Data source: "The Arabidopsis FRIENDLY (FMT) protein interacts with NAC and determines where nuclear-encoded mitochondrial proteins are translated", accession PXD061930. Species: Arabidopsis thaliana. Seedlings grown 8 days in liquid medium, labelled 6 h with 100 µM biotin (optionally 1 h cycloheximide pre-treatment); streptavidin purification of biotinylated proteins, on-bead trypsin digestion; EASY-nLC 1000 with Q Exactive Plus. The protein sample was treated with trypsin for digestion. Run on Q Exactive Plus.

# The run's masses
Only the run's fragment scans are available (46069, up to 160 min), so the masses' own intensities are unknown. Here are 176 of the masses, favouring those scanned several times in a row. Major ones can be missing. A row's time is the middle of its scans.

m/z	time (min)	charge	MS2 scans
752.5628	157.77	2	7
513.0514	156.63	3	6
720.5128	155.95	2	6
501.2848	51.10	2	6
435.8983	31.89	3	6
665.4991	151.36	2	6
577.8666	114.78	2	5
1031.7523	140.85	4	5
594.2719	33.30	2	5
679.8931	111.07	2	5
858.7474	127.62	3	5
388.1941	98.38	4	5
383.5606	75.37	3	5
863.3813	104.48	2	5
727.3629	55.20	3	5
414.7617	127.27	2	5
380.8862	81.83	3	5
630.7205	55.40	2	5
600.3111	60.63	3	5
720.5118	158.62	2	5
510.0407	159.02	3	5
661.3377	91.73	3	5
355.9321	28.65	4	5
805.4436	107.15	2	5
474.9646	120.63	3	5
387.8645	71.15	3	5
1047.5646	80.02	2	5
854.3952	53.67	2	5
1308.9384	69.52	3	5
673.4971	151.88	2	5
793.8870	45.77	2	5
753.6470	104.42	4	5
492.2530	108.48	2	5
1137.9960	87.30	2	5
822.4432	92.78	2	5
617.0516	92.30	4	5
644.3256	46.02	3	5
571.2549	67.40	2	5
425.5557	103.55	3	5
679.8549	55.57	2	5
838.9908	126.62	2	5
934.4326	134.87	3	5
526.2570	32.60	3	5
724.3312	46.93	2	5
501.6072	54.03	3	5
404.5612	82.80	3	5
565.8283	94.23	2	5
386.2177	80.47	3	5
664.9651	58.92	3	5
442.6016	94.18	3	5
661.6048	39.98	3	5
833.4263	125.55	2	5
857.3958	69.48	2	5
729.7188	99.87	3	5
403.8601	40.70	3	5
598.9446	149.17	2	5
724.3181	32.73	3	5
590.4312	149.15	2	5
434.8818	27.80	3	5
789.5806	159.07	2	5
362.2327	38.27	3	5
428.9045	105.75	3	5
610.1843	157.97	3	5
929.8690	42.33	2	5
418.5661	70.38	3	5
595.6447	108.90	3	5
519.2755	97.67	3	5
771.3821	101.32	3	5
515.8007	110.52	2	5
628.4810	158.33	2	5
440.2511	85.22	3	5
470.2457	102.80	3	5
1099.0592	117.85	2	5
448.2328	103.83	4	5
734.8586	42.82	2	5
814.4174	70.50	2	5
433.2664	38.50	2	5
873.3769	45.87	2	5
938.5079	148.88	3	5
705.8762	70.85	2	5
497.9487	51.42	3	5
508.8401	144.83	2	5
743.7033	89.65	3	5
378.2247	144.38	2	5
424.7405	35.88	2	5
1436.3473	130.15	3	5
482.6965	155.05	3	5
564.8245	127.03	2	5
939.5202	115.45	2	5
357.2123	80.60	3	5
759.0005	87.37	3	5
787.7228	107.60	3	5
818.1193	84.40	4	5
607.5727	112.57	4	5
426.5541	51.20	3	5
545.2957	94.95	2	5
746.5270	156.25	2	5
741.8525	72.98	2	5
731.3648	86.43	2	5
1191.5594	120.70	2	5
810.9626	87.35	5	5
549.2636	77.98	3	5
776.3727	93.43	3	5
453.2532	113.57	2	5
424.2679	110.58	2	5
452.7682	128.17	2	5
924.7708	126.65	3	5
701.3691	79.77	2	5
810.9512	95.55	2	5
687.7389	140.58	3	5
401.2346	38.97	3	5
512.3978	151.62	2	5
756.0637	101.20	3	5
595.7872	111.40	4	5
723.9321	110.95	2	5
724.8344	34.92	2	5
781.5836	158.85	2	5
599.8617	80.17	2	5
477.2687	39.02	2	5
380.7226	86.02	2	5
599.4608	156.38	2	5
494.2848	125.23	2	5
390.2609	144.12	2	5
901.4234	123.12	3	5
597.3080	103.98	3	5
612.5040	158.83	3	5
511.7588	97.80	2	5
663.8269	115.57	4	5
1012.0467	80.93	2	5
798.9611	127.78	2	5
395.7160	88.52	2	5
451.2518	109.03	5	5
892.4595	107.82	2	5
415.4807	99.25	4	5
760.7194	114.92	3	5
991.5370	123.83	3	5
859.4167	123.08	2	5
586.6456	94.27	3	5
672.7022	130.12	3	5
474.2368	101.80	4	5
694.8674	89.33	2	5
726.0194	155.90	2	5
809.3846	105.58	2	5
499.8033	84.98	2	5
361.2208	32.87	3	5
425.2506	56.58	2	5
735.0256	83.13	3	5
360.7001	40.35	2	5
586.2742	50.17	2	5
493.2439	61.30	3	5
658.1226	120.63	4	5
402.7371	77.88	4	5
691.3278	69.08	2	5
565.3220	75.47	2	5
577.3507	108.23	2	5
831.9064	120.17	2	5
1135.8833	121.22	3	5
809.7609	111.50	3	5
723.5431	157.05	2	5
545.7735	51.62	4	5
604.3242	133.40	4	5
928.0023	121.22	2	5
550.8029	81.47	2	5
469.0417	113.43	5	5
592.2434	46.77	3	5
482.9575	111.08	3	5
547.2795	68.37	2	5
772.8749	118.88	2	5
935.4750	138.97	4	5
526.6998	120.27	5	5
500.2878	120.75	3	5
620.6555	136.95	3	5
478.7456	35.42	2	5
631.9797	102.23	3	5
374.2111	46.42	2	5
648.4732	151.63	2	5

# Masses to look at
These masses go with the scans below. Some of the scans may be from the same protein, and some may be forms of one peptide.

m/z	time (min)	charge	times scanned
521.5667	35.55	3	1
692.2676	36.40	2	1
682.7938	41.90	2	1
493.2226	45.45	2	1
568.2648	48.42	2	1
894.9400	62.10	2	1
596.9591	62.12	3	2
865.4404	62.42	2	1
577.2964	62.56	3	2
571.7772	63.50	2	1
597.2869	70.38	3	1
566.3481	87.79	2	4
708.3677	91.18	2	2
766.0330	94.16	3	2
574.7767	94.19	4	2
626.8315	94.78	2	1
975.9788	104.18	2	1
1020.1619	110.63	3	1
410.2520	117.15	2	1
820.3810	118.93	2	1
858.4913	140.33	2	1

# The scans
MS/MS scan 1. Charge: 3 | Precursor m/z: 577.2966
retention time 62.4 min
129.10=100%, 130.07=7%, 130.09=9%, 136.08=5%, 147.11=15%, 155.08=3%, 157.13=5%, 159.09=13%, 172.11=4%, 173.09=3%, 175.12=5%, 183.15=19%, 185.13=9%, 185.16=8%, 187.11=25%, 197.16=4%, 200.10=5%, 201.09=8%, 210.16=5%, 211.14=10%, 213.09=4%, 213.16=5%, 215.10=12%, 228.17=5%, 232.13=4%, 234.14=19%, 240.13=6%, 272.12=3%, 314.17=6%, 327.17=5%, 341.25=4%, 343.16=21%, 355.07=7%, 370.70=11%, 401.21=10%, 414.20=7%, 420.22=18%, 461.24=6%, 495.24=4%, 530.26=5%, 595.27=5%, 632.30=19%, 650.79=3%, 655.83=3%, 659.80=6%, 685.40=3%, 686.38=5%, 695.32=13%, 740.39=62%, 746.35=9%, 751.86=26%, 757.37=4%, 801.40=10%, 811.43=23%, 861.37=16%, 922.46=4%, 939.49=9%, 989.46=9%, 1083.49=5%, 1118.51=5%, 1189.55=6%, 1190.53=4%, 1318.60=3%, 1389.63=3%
Peak labels: y1 +K = 147.11; y2 +S = 234.14; y3 +W = 420.22; y5 +PD = 632.30; y6 +N = 746.35; y7 +D = 861.37; y8 +K = 989.46; y8^2+ = 495.24; y9 +E = 1118.51; y10 +A = 1189.55; y11 +E = 1318.60; y11^2+ = 659.80; y12 +A = 1389.63; y12^2+ = 695.32; y13^2+ +L = 751.86; y14^2+ +V = 801.40; b2 +KV = 228.17; b3 +L = 341.25; b12^2+ = 655.83; y1-18 = 129.10; y1-17 = 130.09; y11-18^2+ = 650.79; b2-18 = 210.16; b2-17 = 211.14; internal AEA = 272.12; internal LAE = 314.17; Imm-W = 159.09
Match: KVLAEAEKDNPDWSK, probability 99%
From: Proline-rich cell wall protein-like (At5g53330, Q8LG11)
Looks chimeric with: DVQAPIEPER, charge 2, m/z 577.30; its peaks: y1 = 175.12; b2 = 215.10; b3 = 343.16; y3 = 401.21; b4 = 414.20; y4 = 530.26; y6 = 740.39; y7 = 811.43; y8 = 939.49

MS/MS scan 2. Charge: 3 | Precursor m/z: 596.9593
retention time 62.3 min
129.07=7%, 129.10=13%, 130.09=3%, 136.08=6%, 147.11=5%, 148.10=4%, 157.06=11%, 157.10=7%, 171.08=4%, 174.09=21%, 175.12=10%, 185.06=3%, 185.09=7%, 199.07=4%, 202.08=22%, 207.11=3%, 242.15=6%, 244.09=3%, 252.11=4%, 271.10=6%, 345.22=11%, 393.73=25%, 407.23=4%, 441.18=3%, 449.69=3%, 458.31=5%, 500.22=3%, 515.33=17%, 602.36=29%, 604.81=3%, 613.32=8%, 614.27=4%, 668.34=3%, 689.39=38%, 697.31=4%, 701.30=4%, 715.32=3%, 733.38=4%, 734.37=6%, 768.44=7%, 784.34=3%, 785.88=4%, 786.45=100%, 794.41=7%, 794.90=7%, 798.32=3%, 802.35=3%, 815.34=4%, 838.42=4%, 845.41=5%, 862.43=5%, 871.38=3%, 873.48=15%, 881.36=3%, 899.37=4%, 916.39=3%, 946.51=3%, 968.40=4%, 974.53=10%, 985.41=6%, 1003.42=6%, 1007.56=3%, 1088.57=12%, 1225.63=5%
Peak labels: y1 +R = 175.12; y3 +GI = 345.22; y4 +I = 458.31; y5 +G = 515.33; y6 +S = 602.36; y7 +S = 689.39; y8 +P = 786.45; y8^2+ = 393.73; y9 +S = 873.48; y10 +T = 974.53; y11 +N = 1088.57; y12 +H = 1225.63; y12^2+ = 613.32; y15^2+ +SFQ = 794.41; b2 +NS = 202.08; b6 = 701.30; b7 +N = 815.34; b8 +T = 916.39; b9 +S = 1003.42; y8-18 = 768.44; y12-17^2+ = 604.81; y13-18^2+ = 668.34; y15-17^2+ = 785.88; b2-17 = 185.06; b3-18 = 271.10; b7-17 = 798.32; b8-17 = 899.37; b8-18^2+ = 449.69; b9-18 = 985.41; a2 = 174.09; internal SP-28 = 157.10; internal SP = 185.09; internal HN = 252.11; internal SFQH = 500.22
Match: NSSFQHNTSPSSGIGIR, probability 99%
From: Proline-rich cell wall protein-like (At5g53330, Q8LG11)

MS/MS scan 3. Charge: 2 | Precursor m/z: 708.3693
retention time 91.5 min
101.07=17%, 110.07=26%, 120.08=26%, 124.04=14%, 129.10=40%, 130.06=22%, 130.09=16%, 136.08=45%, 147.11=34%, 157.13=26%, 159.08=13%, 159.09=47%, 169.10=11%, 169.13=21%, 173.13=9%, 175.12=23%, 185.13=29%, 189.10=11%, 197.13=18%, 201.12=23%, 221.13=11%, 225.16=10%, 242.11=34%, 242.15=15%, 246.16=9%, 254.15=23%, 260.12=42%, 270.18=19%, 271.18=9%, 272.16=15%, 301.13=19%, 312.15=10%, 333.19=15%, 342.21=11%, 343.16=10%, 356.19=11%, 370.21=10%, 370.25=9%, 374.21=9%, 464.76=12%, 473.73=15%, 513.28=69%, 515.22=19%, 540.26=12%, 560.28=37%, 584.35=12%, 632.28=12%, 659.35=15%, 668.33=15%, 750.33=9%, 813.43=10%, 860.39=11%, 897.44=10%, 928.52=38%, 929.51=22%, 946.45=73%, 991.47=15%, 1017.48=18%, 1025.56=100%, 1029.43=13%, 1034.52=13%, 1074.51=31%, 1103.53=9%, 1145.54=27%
Peak labels: y1 +K = 147.11; y6 = 750.33; y8 +PV = 946.45; y8^2+ = 473.73; y9 +A = 1017.48; y10 +G = 1074.51; y11 +A = 1145.54; b3 +VGI = 270.18; y1-17 = 130.09; a2 = 129.10; internal GIA = 242.15; internal PVD = 312.15; internal PVDEV = 540.26
Match: VGIAGAPVDEVMEK at M+1, probability 90%
From: Phosphoinositide phospholipase C 4 (PLC4, Q944C1)

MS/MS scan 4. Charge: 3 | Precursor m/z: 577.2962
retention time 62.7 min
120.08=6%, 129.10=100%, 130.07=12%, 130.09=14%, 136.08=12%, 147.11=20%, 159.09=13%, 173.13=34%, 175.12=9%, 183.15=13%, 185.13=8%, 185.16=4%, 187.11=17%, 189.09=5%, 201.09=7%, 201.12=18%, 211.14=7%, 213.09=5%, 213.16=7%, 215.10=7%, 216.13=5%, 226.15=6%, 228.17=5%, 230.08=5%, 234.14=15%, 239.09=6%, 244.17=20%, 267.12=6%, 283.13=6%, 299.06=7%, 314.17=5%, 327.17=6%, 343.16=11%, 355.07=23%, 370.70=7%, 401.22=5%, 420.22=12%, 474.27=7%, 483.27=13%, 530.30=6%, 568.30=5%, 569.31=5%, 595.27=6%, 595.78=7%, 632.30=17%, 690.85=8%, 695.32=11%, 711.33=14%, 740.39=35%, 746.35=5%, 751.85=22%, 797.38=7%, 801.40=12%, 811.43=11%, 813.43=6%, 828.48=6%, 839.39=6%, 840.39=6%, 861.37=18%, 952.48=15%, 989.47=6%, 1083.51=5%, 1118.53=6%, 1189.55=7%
Same precursor as scan 1 and at about the same time. Recurring here: scan 1's y6, y7, y8, y9, y10, y12^2+, y13^2+ and y14^2+.
Peak labels: y1 +K = 147.11; y2 +S = 234.14; y3 +W = 420.22; y5 +PD = 632.30; y6 +N = 746.35; y7 +D = 861.37; y8 +K = 989.47; y9 +E = 1118.53; y10 +A = 1189.55; y10^2+ = 595.27; y12^2+ +AE = 695.32; y13^2+ +L = 751.85; y14^2+ +V = 801.40; b2 +KV = 228.17; y1-18 = 129.10; y1-17 = 130.09; y2-18 = 216.13; b2-17 = 211.14; internal LAE = 314.17; Imm-W = 159.09; y10^2+ M+1 = 595.78
Match: KVLAEAEKDNPDWSK, probability 99%
From: Proline-rich cell wall protein-like (At5g53330, Q8LG11)

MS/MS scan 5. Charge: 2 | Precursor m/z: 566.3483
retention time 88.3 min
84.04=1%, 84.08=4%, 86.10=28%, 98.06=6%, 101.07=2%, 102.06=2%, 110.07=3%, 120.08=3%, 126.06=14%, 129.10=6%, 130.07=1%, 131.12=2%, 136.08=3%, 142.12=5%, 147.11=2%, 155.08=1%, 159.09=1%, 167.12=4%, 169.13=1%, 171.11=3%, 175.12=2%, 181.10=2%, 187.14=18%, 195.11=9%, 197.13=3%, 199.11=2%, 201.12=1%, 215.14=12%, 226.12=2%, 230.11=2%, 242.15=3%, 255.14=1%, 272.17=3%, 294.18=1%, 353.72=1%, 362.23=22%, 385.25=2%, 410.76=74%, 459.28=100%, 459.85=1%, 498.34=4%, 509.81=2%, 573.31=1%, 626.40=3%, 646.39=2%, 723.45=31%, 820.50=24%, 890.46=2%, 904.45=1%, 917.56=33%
Peak labels: y1 +R = 175.12; y2 +P = 272.17; y3 +L = 385.25; y4 +L = 498.34; y5 +Q = 626.40; y6 +P = 723.45; y6^2+ = 362.23; y7 +P = 820.50; y7^2+ = 410.76; y8 +P = 917.56; y8^2+ = 459.28; y9^2+ +T = 509.81; b2 +IT = 215.14; y2-17 = 255.14; y6-17^2+ = 353.72; b2-18 = 197.13; b3-18 = 294.18; a2 = 187.14; internal PP-28 = 167.12; internal TP-28 = 171.11; internal TP-18 = 181.10; internal PP = 195.11; internal TP = 199.11; internal PQ = 226.12; internal QL = 242.15; internal PPPQLL = 646.39; Imm-Q-17 = 84.04; Imm-L/I = 86.10; Imm-Q = 101.07
Match: ITPPPQLLPR, probability 99%
From: Proline-rich cell wall protein-like (At5g53330, Q8LG11)

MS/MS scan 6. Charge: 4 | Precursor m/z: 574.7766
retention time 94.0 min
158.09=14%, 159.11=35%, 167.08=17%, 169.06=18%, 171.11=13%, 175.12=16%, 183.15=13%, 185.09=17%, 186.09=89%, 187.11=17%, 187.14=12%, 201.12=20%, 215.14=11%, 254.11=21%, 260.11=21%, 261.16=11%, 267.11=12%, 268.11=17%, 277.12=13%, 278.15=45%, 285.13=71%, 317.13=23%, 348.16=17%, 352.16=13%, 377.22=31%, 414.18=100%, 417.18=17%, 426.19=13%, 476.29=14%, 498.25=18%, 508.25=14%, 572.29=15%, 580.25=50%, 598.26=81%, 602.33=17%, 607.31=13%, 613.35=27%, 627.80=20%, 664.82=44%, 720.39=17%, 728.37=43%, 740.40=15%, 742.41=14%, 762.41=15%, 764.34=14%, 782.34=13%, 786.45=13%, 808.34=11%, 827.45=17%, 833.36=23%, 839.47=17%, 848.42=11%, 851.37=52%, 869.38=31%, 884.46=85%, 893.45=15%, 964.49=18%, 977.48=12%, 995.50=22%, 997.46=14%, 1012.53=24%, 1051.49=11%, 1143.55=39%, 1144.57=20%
Peak labels: y2 +MK = 278.15; y3 +V = 377.22; y4 +V = 476.29; y5 +H = 613.35; y6 +D = 728.37; y7 +V = 827.45; y8 +G = 884.46; y9 +Q = 1012.53; y10 +M = 1143.55; y10^2+ = 572.29; y12^2+ +GQ = 664.82; b2 +FH = 285.13; b3 +E = 414.18; b5 +PS = 598.26; b6^2+ +P = 348.16; b7 +S = 782.34; b8 +S = 869.38; y9-17 = 995.50; y9-17^2+ = 498.25; y11-17^2+ = 627.80; y19-18^2+ = 997.46; b5-18 = 580.25; b7-18 = 764.34; b8-18 = 851.37; b8-18^2+ = 426.19; b16-18^2+ = 833.36; internal GQ-28 = 158.09; internal SV-28 = 159.11; internal PS-18 = 167.08; internal PS = 185.09; internal GQ = 186.09; internal SV = 187.11; internal QM = 260.11; internal HE = 267.11; internal GQM = 317.13; internal VDH = 352.16
Match: FHEPSPSSVGQMQGVDHVVMK, probability 99%
From: Proline-rich cell wall protein-like (At5g53330, Q8LG11)

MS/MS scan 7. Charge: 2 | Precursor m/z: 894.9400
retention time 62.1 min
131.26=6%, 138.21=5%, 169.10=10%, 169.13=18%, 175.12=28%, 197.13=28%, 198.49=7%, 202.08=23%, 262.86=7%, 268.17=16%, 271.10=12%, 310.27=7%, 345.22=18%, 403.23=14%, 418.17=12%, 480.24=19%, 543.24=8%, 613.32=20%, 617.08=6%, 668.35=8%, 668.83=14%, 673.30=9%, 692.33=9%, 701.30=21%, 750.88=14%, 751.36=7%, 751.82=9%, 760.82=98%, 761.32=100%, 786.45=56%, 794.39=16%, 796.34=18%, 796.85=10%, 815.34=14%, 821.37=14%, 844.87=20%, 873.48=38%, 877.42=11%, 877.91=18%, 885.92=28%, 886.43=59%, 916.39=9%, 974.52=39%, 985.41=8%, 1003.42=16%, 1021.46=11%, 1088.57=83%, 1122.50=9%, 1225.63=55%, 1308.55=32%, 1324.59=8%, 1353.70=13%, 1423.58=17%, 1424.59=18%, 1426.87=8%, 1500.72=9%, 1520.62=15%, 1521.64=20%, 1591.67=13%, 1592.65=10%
The same neutral mass as scan 2, in a different charge state and at about the same time. The peaks in common include scan 2's y3, y8, y9, y10, y11, y12, y12^2+ and y15^2+.
Peak labels: y1 +R = 175.12; y3 +GI = 345.22; y8 = 786.45; y9 +S = 873.48; y10 +T = 974.52; y11 +N = 1088.57; y12 +H = 1225.63; y12^2+ = 613.32; y13 +Q = 1353.70; y14^2+ +F = 750.88; y15^2+ +S = 794.39; b2 +NS = 202.08; b6 = 701.30; b7 +N = 815.34; b8 +T = 916.39; b9 +S = 1003.42; y13-18^2+ = 668.35; y13-17^2+ = 668.83; b3-18 = 271.10; b4-18 = 418.17; b9-18 = 985.41; a6 = 673.30; p-18^2+ = 885.92; p-17^2+ = 886.43
Match: NSSFQHNTSPSSGIGIR, probability 90%
From: Proline-rich cell wall protein-like (At5g53330, Q8LG11)

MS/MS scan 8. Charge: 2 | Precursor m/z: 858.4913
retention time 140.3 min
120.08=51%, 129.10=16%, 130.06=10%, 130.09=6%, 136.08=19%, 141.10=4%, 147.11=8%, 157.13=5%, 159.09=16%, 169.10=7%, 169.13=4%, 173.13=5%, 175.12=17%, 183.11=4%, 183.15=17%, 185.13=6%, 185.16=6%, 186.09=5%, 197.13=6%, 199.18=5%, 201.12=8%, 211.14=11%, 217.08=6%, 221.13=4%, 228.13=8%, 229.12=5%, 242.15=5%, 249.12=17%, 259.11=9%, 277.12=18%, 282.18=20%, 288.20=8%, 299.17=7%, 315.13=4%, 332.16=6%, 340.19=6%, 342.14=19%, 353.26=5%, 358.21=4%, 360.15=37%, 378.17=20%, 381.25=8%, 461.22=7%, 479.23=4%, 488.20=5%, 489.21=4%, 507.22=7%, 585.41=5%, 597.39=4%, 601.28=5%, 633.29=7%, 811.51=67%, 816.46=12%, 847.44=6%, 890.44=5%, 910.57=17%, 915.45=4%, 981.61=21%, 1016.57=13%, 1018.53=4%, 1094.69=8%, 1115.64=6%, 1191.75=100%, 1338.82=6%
Peak labels: y1 +R = 175.12; y2 +L = 288.20; y5 +LAL = 585.41; y7 +PE = 811.51; y8 +V = 910.57; y9 +A = 981.61; y10 +L = 1094.69; y11 +P = 1191.75; y12 +F = 1338.82; b2 +EF = 277.12; b3 +T = 378.17; b2-18 = 259.11; b3-18 = 360.15; b4-18 = 507.22; a2 = 249.12; internal LA-28 = 157.13; internal VP-28 = 169.13; internal PL-28 = 183.15; internal LA = 185.13; internal VP = 197.13; internal PL = 211.14; internal PLA = 282.18; internal PEL = 340.19; Imm-F = 120.08
Match: EFTFPLAVPELALLR, probability 99%
From: Phosphoinositide phospholipase C 4 (PLC4, Q944C1)

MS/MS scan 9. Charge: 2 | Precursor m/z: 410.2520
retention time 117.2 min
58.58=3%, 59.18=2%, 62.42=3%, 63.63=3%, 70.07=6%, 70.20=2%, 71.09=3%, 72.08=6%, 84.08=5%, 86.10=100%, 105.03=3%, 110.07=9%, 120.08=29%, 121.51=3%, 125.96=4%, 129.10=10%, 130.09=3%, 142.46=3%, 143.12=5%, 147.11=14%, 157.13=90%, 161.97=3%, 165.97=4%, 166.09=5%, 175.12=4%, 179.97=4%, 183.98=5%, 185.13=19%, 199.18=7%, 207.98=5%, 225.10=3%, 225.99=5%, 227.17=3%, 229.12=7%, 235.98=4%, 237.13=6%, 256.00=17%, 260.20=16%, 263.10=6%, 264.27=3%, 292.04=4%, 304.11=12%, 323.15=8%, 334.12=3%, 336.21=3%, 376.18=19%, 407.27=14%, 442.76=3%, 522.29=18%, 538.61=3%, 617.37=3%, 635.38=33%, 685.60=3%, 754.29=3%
Peak labels: y1 +K = 147.11; y2 +L = 260.20; y3 +F = 407.27; y5 +DI = 635.38; b2 +AI = 185.13; y1-18 = 129.10; y1-17 = 130.09; y5-18 = 617.37; a2 = 157.13; internal ID = 229.12; internal DIF = 376.18; Imm-K-17 = 84.08; Imm-L/I = 86.10; Imm-F = 120.08
Match: AIDIFLK, probability 45%
From: Root phototropism protein 2 (RPT2, Q682S0) (or a close relative), if the peptide is right

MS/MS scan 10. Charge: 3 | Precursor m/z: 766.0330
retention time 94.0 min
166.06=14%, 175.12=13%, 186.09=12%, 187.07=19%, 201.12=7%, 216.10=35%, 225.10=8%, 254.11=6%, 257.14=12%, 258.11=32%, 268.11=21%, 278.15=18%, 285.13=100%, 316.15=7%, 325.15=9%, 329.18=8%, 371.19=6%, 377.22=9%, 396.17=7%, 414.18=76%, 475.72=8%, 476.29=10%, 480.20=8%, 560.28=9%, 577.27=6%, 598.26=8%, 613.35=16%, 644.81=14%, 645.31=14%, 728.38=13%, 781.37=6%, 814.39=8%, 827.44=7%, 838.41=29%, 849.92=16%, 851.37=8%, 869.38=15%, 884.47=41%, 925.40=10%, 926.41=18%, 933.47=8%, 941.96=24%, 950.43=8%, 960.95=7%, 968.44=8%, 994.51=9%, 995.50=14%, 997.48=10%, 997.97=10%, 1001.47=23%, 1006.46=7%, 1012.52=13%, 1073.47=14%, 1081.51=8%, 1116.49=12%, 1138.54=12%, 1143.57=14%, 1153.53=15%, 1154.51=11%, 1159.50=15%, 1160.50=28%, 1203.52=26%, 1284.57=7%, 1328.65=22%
Same neutral mass as scan 6, in a different charge state and at about the same time. Recurring here: that scan's y3, y4, y5, y6, y7, y8, y9 and y10.
Peak labels: y2 +MK = 278.15; y3 +V = 377.22; y4 +V = 476.29; y5 +H = 613.35; y6 +D = 728.38; y7 +V = 827.44; y8 +G = 884.47; y9 +Q = 1012.52; y10 +M = 1143.57; y12 +GQ = 1328.65; y16^2+ = 849.92; y18^2+ +PS = 941.96; y19^2+ +E = 1006.46; b2 +FH = 285.13; b3 +E = 414.18; b5 +PS = 598.26; b8 +PSS = 869.38; b9 +V = 968.44; b11 +GQ = 1153.53; b11^2+ = 577.27; b12 +M = 1284.57; y9-18 = 994.51; y9-17 = 995.50; y19-18^2+ = 997.48; y19-17^2+ = 997.97; b3-18 = 396.17; b8-18 = 851.37; b9-18 = 950.43; b9-18^2+ = 475.72; b19-17^2+ = 1001.47; a2 = 257.14; internal GQ = 186.09; internal PSSV = 371.19
Match: FHEPSPSSVGQMQGVDHVVMK, probability 99%
From: Proline-rich cell wall protein-like (At5g53330, Q8LG11)

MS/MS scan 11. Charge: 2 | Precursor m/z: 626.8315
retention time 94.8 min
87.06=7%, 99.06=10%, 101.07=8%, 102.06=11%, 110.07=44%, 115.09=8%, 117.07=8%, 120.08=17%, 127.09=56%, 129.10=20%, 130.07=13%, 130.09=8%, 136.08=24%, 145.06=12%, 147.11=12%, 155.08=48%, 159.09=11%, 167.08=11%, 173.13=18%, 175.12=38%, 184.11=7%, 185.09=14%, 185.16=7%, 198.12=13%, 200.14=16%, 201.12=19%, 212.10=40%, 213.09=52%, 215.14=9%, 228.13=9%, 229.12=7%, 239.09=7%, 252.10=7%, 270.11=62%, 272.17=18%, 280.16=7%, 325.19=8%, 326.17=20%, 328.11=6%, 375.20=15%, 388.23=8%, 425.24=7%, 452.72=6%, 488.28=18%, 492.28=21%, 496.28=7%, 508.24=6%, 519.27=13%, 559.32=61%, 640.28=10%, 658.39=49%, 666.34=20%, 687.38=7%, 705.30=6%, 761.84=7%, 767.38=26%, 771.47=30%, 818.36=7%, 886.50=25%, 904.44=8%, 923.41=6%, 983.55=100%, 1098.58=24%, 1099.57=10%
Peak labels: y1 +R = 175.12; y3 +AE = 375.20; y4 +I = 488.28; y5 +A = 559.32; y6 +V = 658.39; y7 +L = 771.47; y8 +D = 886.50; y9 +P = 983.55; y9^2+ = 492.28; y10 +D = 1098.58; b2 +GP = 155.08; b3 +D = 270.11; b3-18 = 252.10; a2 = 127.09; internal PD-28 = 185.09; internal DL-28 = 201.12; internal PD = 213.09; internal DL = 229.12; internal PDL = 326.17; internal DPD = 328.11; internal PDLV = 425.24; internal PDLVA = 496.28; Imm-E = 102.06
Match: GPDPDLVAIAER, probability 99%
From: Cytosolic Fe-S cluster assembly factor NBP35 (NBP35, Q8H1Q2)
Looks chimeric with: GSPNIEMDEHTFMVNR, charge 3, m/z 626.28; its peaks: b2 = 145.06; y3 = 388.23; y4 = 519.27; y5 = 666.34; y6 = 767.38; y7 = 904.44

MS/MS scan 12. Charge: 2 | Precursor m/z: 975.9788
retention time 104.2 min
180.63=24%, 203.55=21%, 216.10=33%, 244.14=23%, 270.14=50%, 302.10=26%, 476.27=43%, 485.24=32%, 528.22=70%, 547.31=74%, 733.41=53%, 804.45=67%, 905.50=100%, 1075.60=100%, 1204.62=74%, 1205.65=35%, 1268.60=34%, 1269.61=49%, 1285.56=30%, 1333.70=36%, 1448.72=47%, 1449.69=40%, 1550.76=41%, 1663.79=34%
Peak labels: y4 = 476.27; y5 +A = 547.31; y7 +SV = 733.41; y8 +A = 804.45; y9 +T = 905.50; y11 +VA = 1075.60; y12 +E = 1204.62; y13 +E = 1333.70; y14 +D = 1448.72; y16 +NT = 1663.79; b3-18 = 270.14; b5-18 = 485.24; internal NT = 216.10
Match: SSINTDEEVATASVASEIK, probability 99%
From: F9H16.4 protein (F9H16.4, Q9SYP0)

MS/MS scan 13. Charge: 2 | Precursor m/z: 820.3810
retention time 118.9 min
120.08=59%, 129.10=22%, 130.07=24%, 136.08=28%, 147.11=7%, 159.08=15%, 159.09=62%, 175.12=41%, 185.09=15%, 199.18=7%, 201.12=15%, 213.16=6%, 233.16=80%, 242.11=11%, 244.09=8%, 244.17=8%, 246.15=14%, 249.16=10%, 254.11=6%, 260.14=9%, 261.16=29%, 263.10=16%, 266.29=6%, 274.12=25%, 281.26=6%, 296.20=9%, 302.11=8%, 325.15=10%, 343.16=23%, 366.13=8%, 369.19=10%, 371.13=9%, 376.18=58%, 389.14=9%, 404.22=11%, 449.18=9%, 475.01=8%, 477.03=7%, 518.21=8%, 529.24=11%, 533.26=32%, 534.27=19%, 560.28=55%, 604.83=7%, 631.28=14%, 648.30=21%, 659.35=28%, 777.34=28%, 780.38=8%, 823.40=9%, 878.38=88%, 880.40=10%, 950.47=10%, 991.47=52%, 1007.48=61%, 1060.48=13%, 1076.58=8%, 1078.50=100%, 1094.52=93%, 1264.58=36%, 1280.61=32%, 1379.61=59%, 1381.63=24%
Peak labels: y1 +R = 175.12; y3 +TQ = 404.22; y4 +E = 533.26; y5 +D = 648.30; y6 +E = 777.34; y7 +T = 878.38; y8 +L = 991.47; y9 +S = 1078.50; y10 +W = 1264.58; y11 +D = 1379.61; b2 +IF = 261.16; b3 +D = 376.18; y9-18 = 1060.48; b5-18 = 631.28; a2 = 233.16; internal SL = 201.12; internal FD = 263.10; internal WS = 274.12; internal DW = 302.11; internal DWS-18 = 371.13; internal DWS = 389.14; Imm-F = 120.08; Imm-W = 159.09
Match: IFDWSLTEDETQR, probability 99%
From: NADP-dependent oxidoreductase domain-containing protein (At1g59960, A0A654EL92)

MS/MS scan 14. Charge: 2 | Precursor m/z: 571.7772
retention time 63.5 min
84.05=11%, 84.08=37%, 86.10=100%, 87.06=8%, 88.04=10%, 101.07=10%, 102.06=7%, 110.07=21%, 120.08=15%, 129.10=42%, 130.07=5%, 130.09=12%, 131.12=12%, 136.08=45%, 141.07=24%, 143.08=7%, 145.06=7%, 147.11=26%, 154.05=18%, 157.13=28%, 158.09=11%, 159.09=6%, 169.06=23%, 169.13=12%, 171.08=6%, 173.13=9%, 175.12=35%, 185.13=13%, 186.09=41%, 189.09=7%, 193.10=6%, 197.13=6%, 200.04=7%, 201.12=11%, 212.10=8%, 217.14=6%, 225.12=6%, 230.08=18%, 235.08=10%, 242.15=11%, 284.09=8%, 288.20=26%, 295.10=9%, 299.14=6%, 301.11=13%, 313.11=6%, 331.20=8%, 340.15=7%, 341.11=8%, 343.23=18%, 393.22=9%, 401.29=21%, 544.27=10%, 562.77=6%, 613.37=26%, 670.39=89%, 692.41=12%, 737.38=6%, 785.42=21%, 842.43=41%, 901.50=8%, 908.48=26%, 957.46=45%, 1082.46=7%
Peak labels: y1 +R = 175.12; y2 +L = 288.20; y3 +I = 401.29; y5 +PD = 613.37; y6 +G = 670.39; y7 +D = 785.42; y8 +G = 842.43; y9 +D = 957.46; b2 +AN = 186.09; b3 +D = 301.11; b2-17 = 169.06; b3-17 = 284.09; b4-17 = 341.11; a2 = 158.09; p-18^2+ = 562.77; internal ND = 230.08; Imm-L/I = 86.10; Imm-N = 87.06; Imm-D = 88.04
Match: ANDGDGPDILR, probability 99%
From: AUGMIN subunit 6 (AUG6, Q94BP7)

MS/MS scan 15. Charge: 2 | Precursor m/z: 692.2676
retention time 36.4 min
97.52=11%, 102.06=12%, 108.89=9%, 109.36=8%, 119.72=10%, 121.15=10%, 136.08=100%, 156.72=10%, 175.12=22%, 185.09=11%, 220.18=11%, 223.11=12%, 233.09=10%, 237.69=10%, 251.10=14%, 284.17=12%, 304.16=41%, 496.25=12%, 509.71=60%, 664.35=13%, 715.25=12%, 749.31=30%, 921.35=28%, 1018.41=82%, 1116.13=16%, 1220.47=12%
Peak labels: y1 +R = 175.12; y2 +E = 304.16; y6 = 749.31; y8 +GD = 921.35; y9 +P = 1018.41; y9^2+ = 509.71; y11 +SD = 1220.47; b2 +YS = 251.10; b2-18 = 233.09; a2 = 223.11; Imm-E = 102.06; Imm-Y = 136.08
Match: YSDPGDNESDER, probability 99%
From: Root phototropism protein 2 (RPT2, Q682S0)

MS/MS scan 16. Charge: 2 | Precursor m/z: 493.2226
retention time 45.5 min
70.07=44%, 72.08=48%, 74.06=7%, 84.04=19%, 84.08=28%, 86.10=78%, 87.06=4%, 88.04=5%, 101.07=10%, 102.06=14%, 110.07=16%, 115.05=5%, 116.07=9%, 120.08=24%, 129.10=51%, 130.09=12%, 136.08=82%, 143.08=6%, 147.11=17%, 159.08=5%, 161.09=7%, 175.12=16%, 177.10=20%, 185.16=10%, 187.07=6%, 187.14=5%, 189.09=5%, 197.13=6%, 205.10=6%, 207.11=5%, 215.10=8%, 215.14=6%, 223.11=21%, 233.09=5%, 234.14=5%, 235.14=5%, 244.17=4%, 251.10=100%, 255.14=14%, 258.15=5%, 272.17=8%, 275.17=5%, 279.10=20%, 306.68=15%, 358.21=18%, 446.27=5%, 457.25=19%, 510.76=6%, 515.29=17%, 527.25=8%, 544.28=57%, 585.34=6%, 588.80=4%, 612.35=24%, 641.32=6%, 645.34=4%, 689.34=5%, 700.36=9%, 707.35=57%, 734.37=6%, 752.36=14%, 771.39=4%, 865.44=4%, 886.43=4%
Peak labels: y1 +R = 175.12; y2 +P = 272.17; y4 +GQ = 457.25; y5 +S = 544.28; y6 +Y = 707.35; b2 +DY = 279.10; y2-17 = 255.14; y6-18 = 689.34; a1 = 88.04; a2 = 251.10; Imm-P = 70.07; Imm-Q-17 = 84.04; Imm-Q = 101.07; Imm-Y = 136.08
Match: DYYSGQPR, probability 99%
From: Serine/arginine-rich SC35-like splicing factor SCL30 (SCL30, Q8L3X8)

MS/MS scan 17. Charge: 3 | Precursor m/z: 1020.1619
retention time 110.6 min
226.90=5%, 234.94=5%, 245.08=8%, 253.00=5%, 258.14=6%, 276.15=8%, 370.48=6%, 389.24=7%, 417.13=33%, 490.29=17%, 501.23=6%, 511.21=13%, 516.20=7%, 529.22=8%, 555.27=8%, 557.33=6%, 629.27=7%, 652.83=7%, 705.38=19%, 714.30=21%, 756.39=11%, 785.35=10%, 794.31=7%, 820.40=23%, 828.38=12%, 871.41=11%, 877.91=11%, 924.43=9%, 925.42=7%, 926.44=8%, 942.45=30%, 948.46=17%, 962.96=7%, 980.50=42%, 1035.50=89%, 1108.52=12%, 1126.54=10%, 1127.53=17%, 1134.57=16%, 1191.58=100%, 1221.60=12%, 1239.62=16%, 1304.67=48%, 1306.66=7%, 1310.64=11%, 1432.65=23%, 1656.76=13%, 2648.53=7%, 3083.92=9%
Peak labels: y2 +EK = 276.15; y3 +L = 389.24; y4 +T = 490.29; y6 +SQ = 705.38; y7 +D = 820.40; y8 +Q = 948.46; y9 +S = 1035.50; y10 +V = 1134.57; y11 +G = 1191.58; y12 +L = 1304.67; y12^2+ = 652.83; b5 = 529.22; b7 +KV = 756.39; b8 +D = 871.41; b9 +A = 942.45; b11 +PS = 1126.54; b12 +I = 1239.62; b13 +A = 1310.64; b16^2+ +DDD = 828.38; b17^2+ +V = 877.91; b19^2+ +LG = 962.96; y2-18 = 258.14; y25-17^2+ = 1306.66; b5-18 = 511.21; b9-18 = 924.43; b9-17 = 925.42; b11-18 = 1108.52; b11-17^2+ = 555.27; b12-18 = 1221.60; a5 = 501.23; internal ADDD = 417.13
Match: EGENVKVDAPSIADDDVLGVSQDSQTLEK, probability 99%
From: F9H16.4 protein (F9H16.4, Q9SYP0)

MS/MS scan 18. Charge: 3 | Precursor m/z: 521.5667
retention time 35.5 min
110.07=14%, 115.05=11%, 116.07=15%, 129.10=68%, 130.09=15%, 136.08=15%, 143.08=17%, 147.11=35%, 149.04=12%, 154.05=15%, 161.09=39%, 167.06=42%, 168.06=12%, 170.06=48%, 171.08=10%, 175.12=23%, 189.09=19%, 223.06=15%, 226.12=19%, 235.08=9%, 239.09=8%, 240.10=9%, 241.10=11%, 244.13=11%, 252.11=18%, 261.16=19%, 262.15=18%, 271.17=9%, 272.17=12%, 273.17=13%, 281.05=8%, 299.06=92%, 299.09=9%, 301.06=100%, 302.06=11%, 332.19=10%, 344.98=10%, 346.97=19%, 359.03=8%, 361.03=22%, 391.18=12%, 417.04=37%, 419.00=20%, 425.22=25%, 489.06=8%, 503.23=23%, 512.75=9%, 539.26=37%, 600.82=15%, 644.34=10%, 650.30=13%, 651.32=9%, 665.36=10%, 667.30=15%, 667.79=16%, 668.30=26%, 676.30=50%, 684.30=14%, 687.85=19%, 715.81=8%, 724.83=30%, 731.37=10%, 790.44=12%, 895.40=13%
Peak labels: y1 +R = 175.12; y2 +S = 262.15; y3 +Y = 425.22; y4 +N = 539.26; y5 +E = 668.30; y11^2+ = 676.30; y12^2+ +P = 724.83; b2 +GG = 115.05; b7 = 651.32; y5-18 = 650.30; y11-18^2+ = 667.30; y11-17^2+ = 667.79; y12-18^2+ = 715.81; internal PRGEED = 684.30; Imm-Y = 136.08
Match: GGPPRGEEDENYSR, probability 99%
From: Serine/arginine-rich SC35-like splicing factor SCL30 (SCL30, Q8L3X8)

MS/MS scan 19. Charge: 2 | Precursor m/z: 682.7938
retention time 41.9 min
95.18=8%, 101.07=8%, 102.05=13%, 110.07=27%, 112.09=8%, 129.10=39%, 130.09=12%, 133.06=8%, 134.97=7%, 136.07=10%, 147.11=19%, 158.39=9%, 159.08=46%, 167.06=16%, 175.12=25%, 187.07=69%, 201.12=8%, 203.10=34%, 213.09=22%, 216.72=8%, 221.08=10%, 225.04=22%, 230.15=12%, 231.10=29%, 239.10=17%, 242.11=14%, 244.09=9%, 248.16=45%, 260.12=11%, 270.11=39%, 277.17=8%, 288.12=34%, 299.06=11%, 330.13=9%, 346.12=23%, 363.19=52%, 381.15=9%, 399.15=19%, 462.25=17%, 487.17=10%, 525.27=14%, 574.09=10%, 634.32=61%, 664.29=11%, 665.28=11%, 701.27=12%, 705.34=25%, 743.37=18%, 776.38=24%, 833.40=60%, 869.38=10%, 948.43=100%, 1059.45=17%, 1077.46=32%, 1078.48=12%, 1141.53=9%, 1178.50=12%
Peak labels: y1 +K = 147.11; y2 +T = 248.16; y3 +D = 363.19; y4 +V = 462.25; y6 +NE = 705.34; y7 +A = 776.38; y8 +G = 833.40; y9 +D = 948.43; y10 +E = 1077.46; y11 +T = 1178.50; b2 +DA = 187.07; b3 +T = 288.12; y1-18 = 129.10; y1-17 = 130.09; y2-18 = 230.15; y10-18 = 1059.45; b3-18 = 270.11; b4-18 = 399.15; a2 = 159.08; a3 = 260.12; internal TE-28 = 203.10; internal TE-18 = 213.09; internal TE = 231.10; internal NE = 244.09; internal TED = 346.12; Imm-E = 102.05
Match: DATEDGANEVDTK, probability 99%
From: UPF0496 protein At3g28290 (At3g28290, P0DI78)

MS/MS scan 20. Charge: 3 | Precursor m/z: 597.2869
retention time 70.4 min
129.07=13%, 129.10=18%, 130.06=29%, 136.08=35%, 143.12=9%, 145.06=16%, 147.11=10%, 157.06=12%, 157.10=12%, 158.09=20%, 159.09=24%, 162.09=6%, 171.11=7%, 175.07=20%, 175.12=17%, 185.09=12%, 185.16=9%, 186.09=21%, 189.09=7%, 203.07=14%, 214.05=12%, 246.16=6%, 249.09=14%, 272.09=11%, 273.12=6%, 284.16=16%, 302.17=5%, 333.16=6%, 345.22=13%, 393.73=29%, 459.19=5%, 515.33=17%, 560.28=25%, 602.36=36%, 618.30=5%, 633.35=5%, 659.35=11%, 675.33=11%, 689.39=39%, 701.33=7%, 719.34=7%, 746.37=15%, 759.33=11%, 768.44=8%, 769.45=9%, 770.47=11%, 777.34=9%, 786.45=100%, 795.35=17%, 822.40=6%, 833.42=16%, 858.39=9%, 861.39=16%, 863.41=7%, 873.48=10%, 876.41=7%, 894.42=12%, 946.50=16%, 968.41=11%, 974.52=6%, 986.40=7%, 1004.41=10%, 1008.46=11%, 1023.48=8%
Against scan 7, the neutral mass is about 0.97 Da heavier. The peaks in common include scan 7's y1, y3, y8, y9 and y10. Shifted by that mass: that scan's b9 to 1004.41.
Peak labels: y1 +R = 175.12; y3 +GI = 345.22; y5 +GI = 515.33; y6 +S = 602.36; y7 +S = 689.39; y8 +P = 786.45; y8^2+ = 393.73; y9 +S = 873.48; y10 +T = 974.52; b2 +N(deam)S = 203.07; b8^2+ = 459.19; b9 +S = 1004.41; y1-17 = 158.09; y8-18 = 768.44; b3-18 = 272.09; a2 = 175.07
Match: N(deam)SSFQHNTSPSSGIGIR, probability 95%
From: Proline-rich cell wall protein-like (At5g53330, Q8LG11)

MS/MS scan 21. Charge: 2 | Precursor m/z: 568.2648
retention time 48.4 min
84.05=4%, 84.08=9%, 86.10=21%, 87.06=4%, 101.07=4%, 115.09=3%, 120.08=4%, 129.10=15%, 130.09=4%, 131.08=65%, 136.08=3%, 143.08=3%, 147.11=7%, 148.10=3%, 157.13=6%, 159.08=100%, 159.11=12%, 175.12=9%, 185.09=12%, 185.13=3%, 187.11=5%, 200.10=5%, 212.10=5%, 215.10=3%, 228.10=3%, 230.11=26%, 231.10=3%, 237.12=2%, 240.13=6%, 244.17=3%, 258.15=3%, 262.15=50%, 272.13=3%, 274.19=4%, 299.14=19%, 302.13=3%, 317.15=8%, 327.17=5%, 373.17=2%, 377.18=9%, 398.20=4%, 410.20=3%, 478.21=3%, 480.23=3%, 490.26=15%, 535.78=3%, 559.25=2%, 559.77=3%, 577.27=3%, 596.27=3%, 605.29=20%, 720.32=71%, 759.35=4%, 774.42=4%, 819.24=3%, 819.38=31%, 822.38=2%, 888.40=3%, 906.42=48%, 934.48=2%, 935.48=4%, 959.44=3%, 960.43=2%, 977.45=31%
Peak labels: y1 +R = 175.12; y2 +S = 262.15; y3 +D = 377.18; y4 +I = 490.26; y5 +D = 605.29; y6 +D = 720.32; y7 +V = 819.38; y7^2+ = 410.20; y8 +S = 906.42; y9 +A = 977.45; b2 +SA = 159.08; b3 +A = 230.11; b4 +S = 317.15; b8 = 759.35; y8-18 = 888.40; y9-18 = 959.44; y9-17 = 960.43; y9-18^2+ = 480.23; b3-18 = 212.10; b4-18 = 299.14; b5-18 = 398.20; a2 = 131.08; internal AA-28 = 115.09; internal AA = 143.08; internal SV-28 = 159.11; internal SV = 187.11; internal VD = 215.10; internal ASV-18 = 240.13; internal ASV = 258.15; internal SVD = 302.13; internal ASVD = 373.17; Imm-L/I = 86.10
Match: SAASVDDIDSR, probability 99%
From: F9H16.4 protein (F9H16.4, Q9SYP0)

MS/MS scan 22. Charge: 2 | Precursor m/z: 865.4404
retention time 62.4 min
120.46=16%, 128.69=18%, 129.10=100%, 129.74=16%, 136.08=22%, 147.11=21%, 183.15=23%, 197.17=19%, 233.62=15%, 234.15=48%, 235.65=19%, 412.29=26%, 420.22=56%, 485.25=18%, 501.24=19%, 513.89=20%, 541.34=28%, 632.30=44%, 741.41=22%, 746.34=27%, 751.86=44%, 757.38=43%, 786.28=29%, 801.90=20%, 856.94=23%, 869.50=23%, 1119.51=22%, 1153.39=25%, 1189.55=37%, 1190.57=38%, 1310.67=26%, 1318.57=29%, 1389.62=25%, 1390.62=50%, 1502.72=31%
The same neutral mass as scan 4, in a different charge state and at about the same time. Recurring here: scan 4's y1, y2, y3, y5, y6, y10 and y13^2+.
Peak labels: y1 +K = 147.11; y2 +S = 234.15; y3 +W = 420.22; y5 +PD = 632.30; y6 +N = 746.34; y10 = 1189.55; y11 +E = 1318.57; y12 +A = 1389.62; y13 +L = 1502.72; y13^2+ = 751.86; b4 = 412.29; b5 +E = 541.34; b7 +AE = 741.41; b8 +K = 869.50; b12 = 1310.67; y1-18 = 129.10; p-17^2+ = 856.94
Match: KVLAEAEKDNPDWSK, probability 99%
From: Proline-rich cell wall protein-like (At5g53330, Q8LG11)

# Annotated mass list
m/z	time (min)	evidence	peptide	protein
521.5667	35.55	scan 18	GGPPRGEEDENYSR	SCL30
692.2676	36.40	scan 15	YSDPGDNESDER	RPT2
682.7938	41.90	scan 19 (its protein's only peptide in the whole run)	DATEDGANEVDTK	At3g28290 (rests on one peptide)
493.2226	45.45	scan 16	DYYSGQPR	SCL30
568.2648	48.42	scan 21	SAASVDDIDSR	F9H16.4
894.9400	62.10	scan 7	NSSFQHNTSPSSGIGIR	Proline-rich cell wall protein-like (Q8LG11)
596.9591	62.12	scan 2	NSSFQHNTSPSSGIGIR	Proline-rich cell wall protein-like (Q8LG11)
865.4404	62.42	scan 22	KVLAEAEKDNPDWSK	Proline-rich cell wall protein-like (Q8LG11)
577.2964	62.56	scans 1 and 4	KVLAEAEKDNPDWSK	Proline-rich cell wall protein-like (Q8LG11)
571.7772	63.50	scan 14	ANDGDGPDILR	AUG6
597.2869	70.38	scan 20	N(deam)SSFQHNTSPSSGIGIR	Proline-rich cell wall protein-like (Q8LG11)
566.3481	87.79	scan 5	ITPPPQLLPR	Proline-rich cell wall protein-like (Q8LG11)
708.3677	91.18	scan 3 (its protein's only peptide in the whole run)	VGIAGAPVDEVMEK at M+1	PLC4 (rests on one peptide)
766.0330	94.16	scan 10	FHEPSPSSVGQMQGVDHVVMK	Proline-rich cell wall protein-like (Q8LG11)
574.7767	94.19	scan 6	FHEPSPSSVGQMQGVDHVVMK	Proline-rich cell wall protein-like (Q8LG11)
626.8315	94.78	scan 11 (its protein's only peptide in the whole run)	GPDPDLVAIAER	NBP35 (rests on one peptide)
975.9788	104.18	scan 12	SSINTDEEVATASVASEIK	F9H16.4
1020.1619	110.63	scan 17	EGENVKVDAPSIADDDVLGVSQDSQTLEK	F9H16.4
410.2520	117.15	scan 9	AIDIFLK (only a guess)	RPT2 (or a close relative), if the peptide is right
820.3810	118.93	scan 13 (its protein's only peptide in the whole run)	IFDWSLTEDETQR	NADP-dependent oxidoreductase domain-containing protein (A0A654EL92) (rests on one peptide)
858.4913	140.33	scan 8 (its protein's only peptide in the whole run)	EFTFPLAVPELALLR	PLC4 (rests on one peptide)

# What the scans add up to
- Scans 1, 2, 4, 5, 6, 7, 10, 20 and 22: 4 peptides of Proline-rich cell wall protein-like (At5g53330, Q8LG11). These scans cover residues 57-73, 82-91, 109-123 and 133-153 of its 221 residues.
- Scans 3 and 8: 2 peptides of Phosphoinositide phospholipase C 4 (PLC4, Q944C1). These scans cover residues 501-514 and 529-543 of its 597 residues.
- Scans 12, 17 and 21: 3 peptides of F9H16.4 protein (F9H16.4, Q9SYP0). These scans cover residues 91-119, 695-713 and 902-912 of its 1498 residues.
- Scans 16 and 18: 2 peptides of Serine/arginine-rich SC35-like splicing factor SCL30 (SCL30, Q8L3X8). These scans cover residues 81-88 and 189-202 of its 262 residues.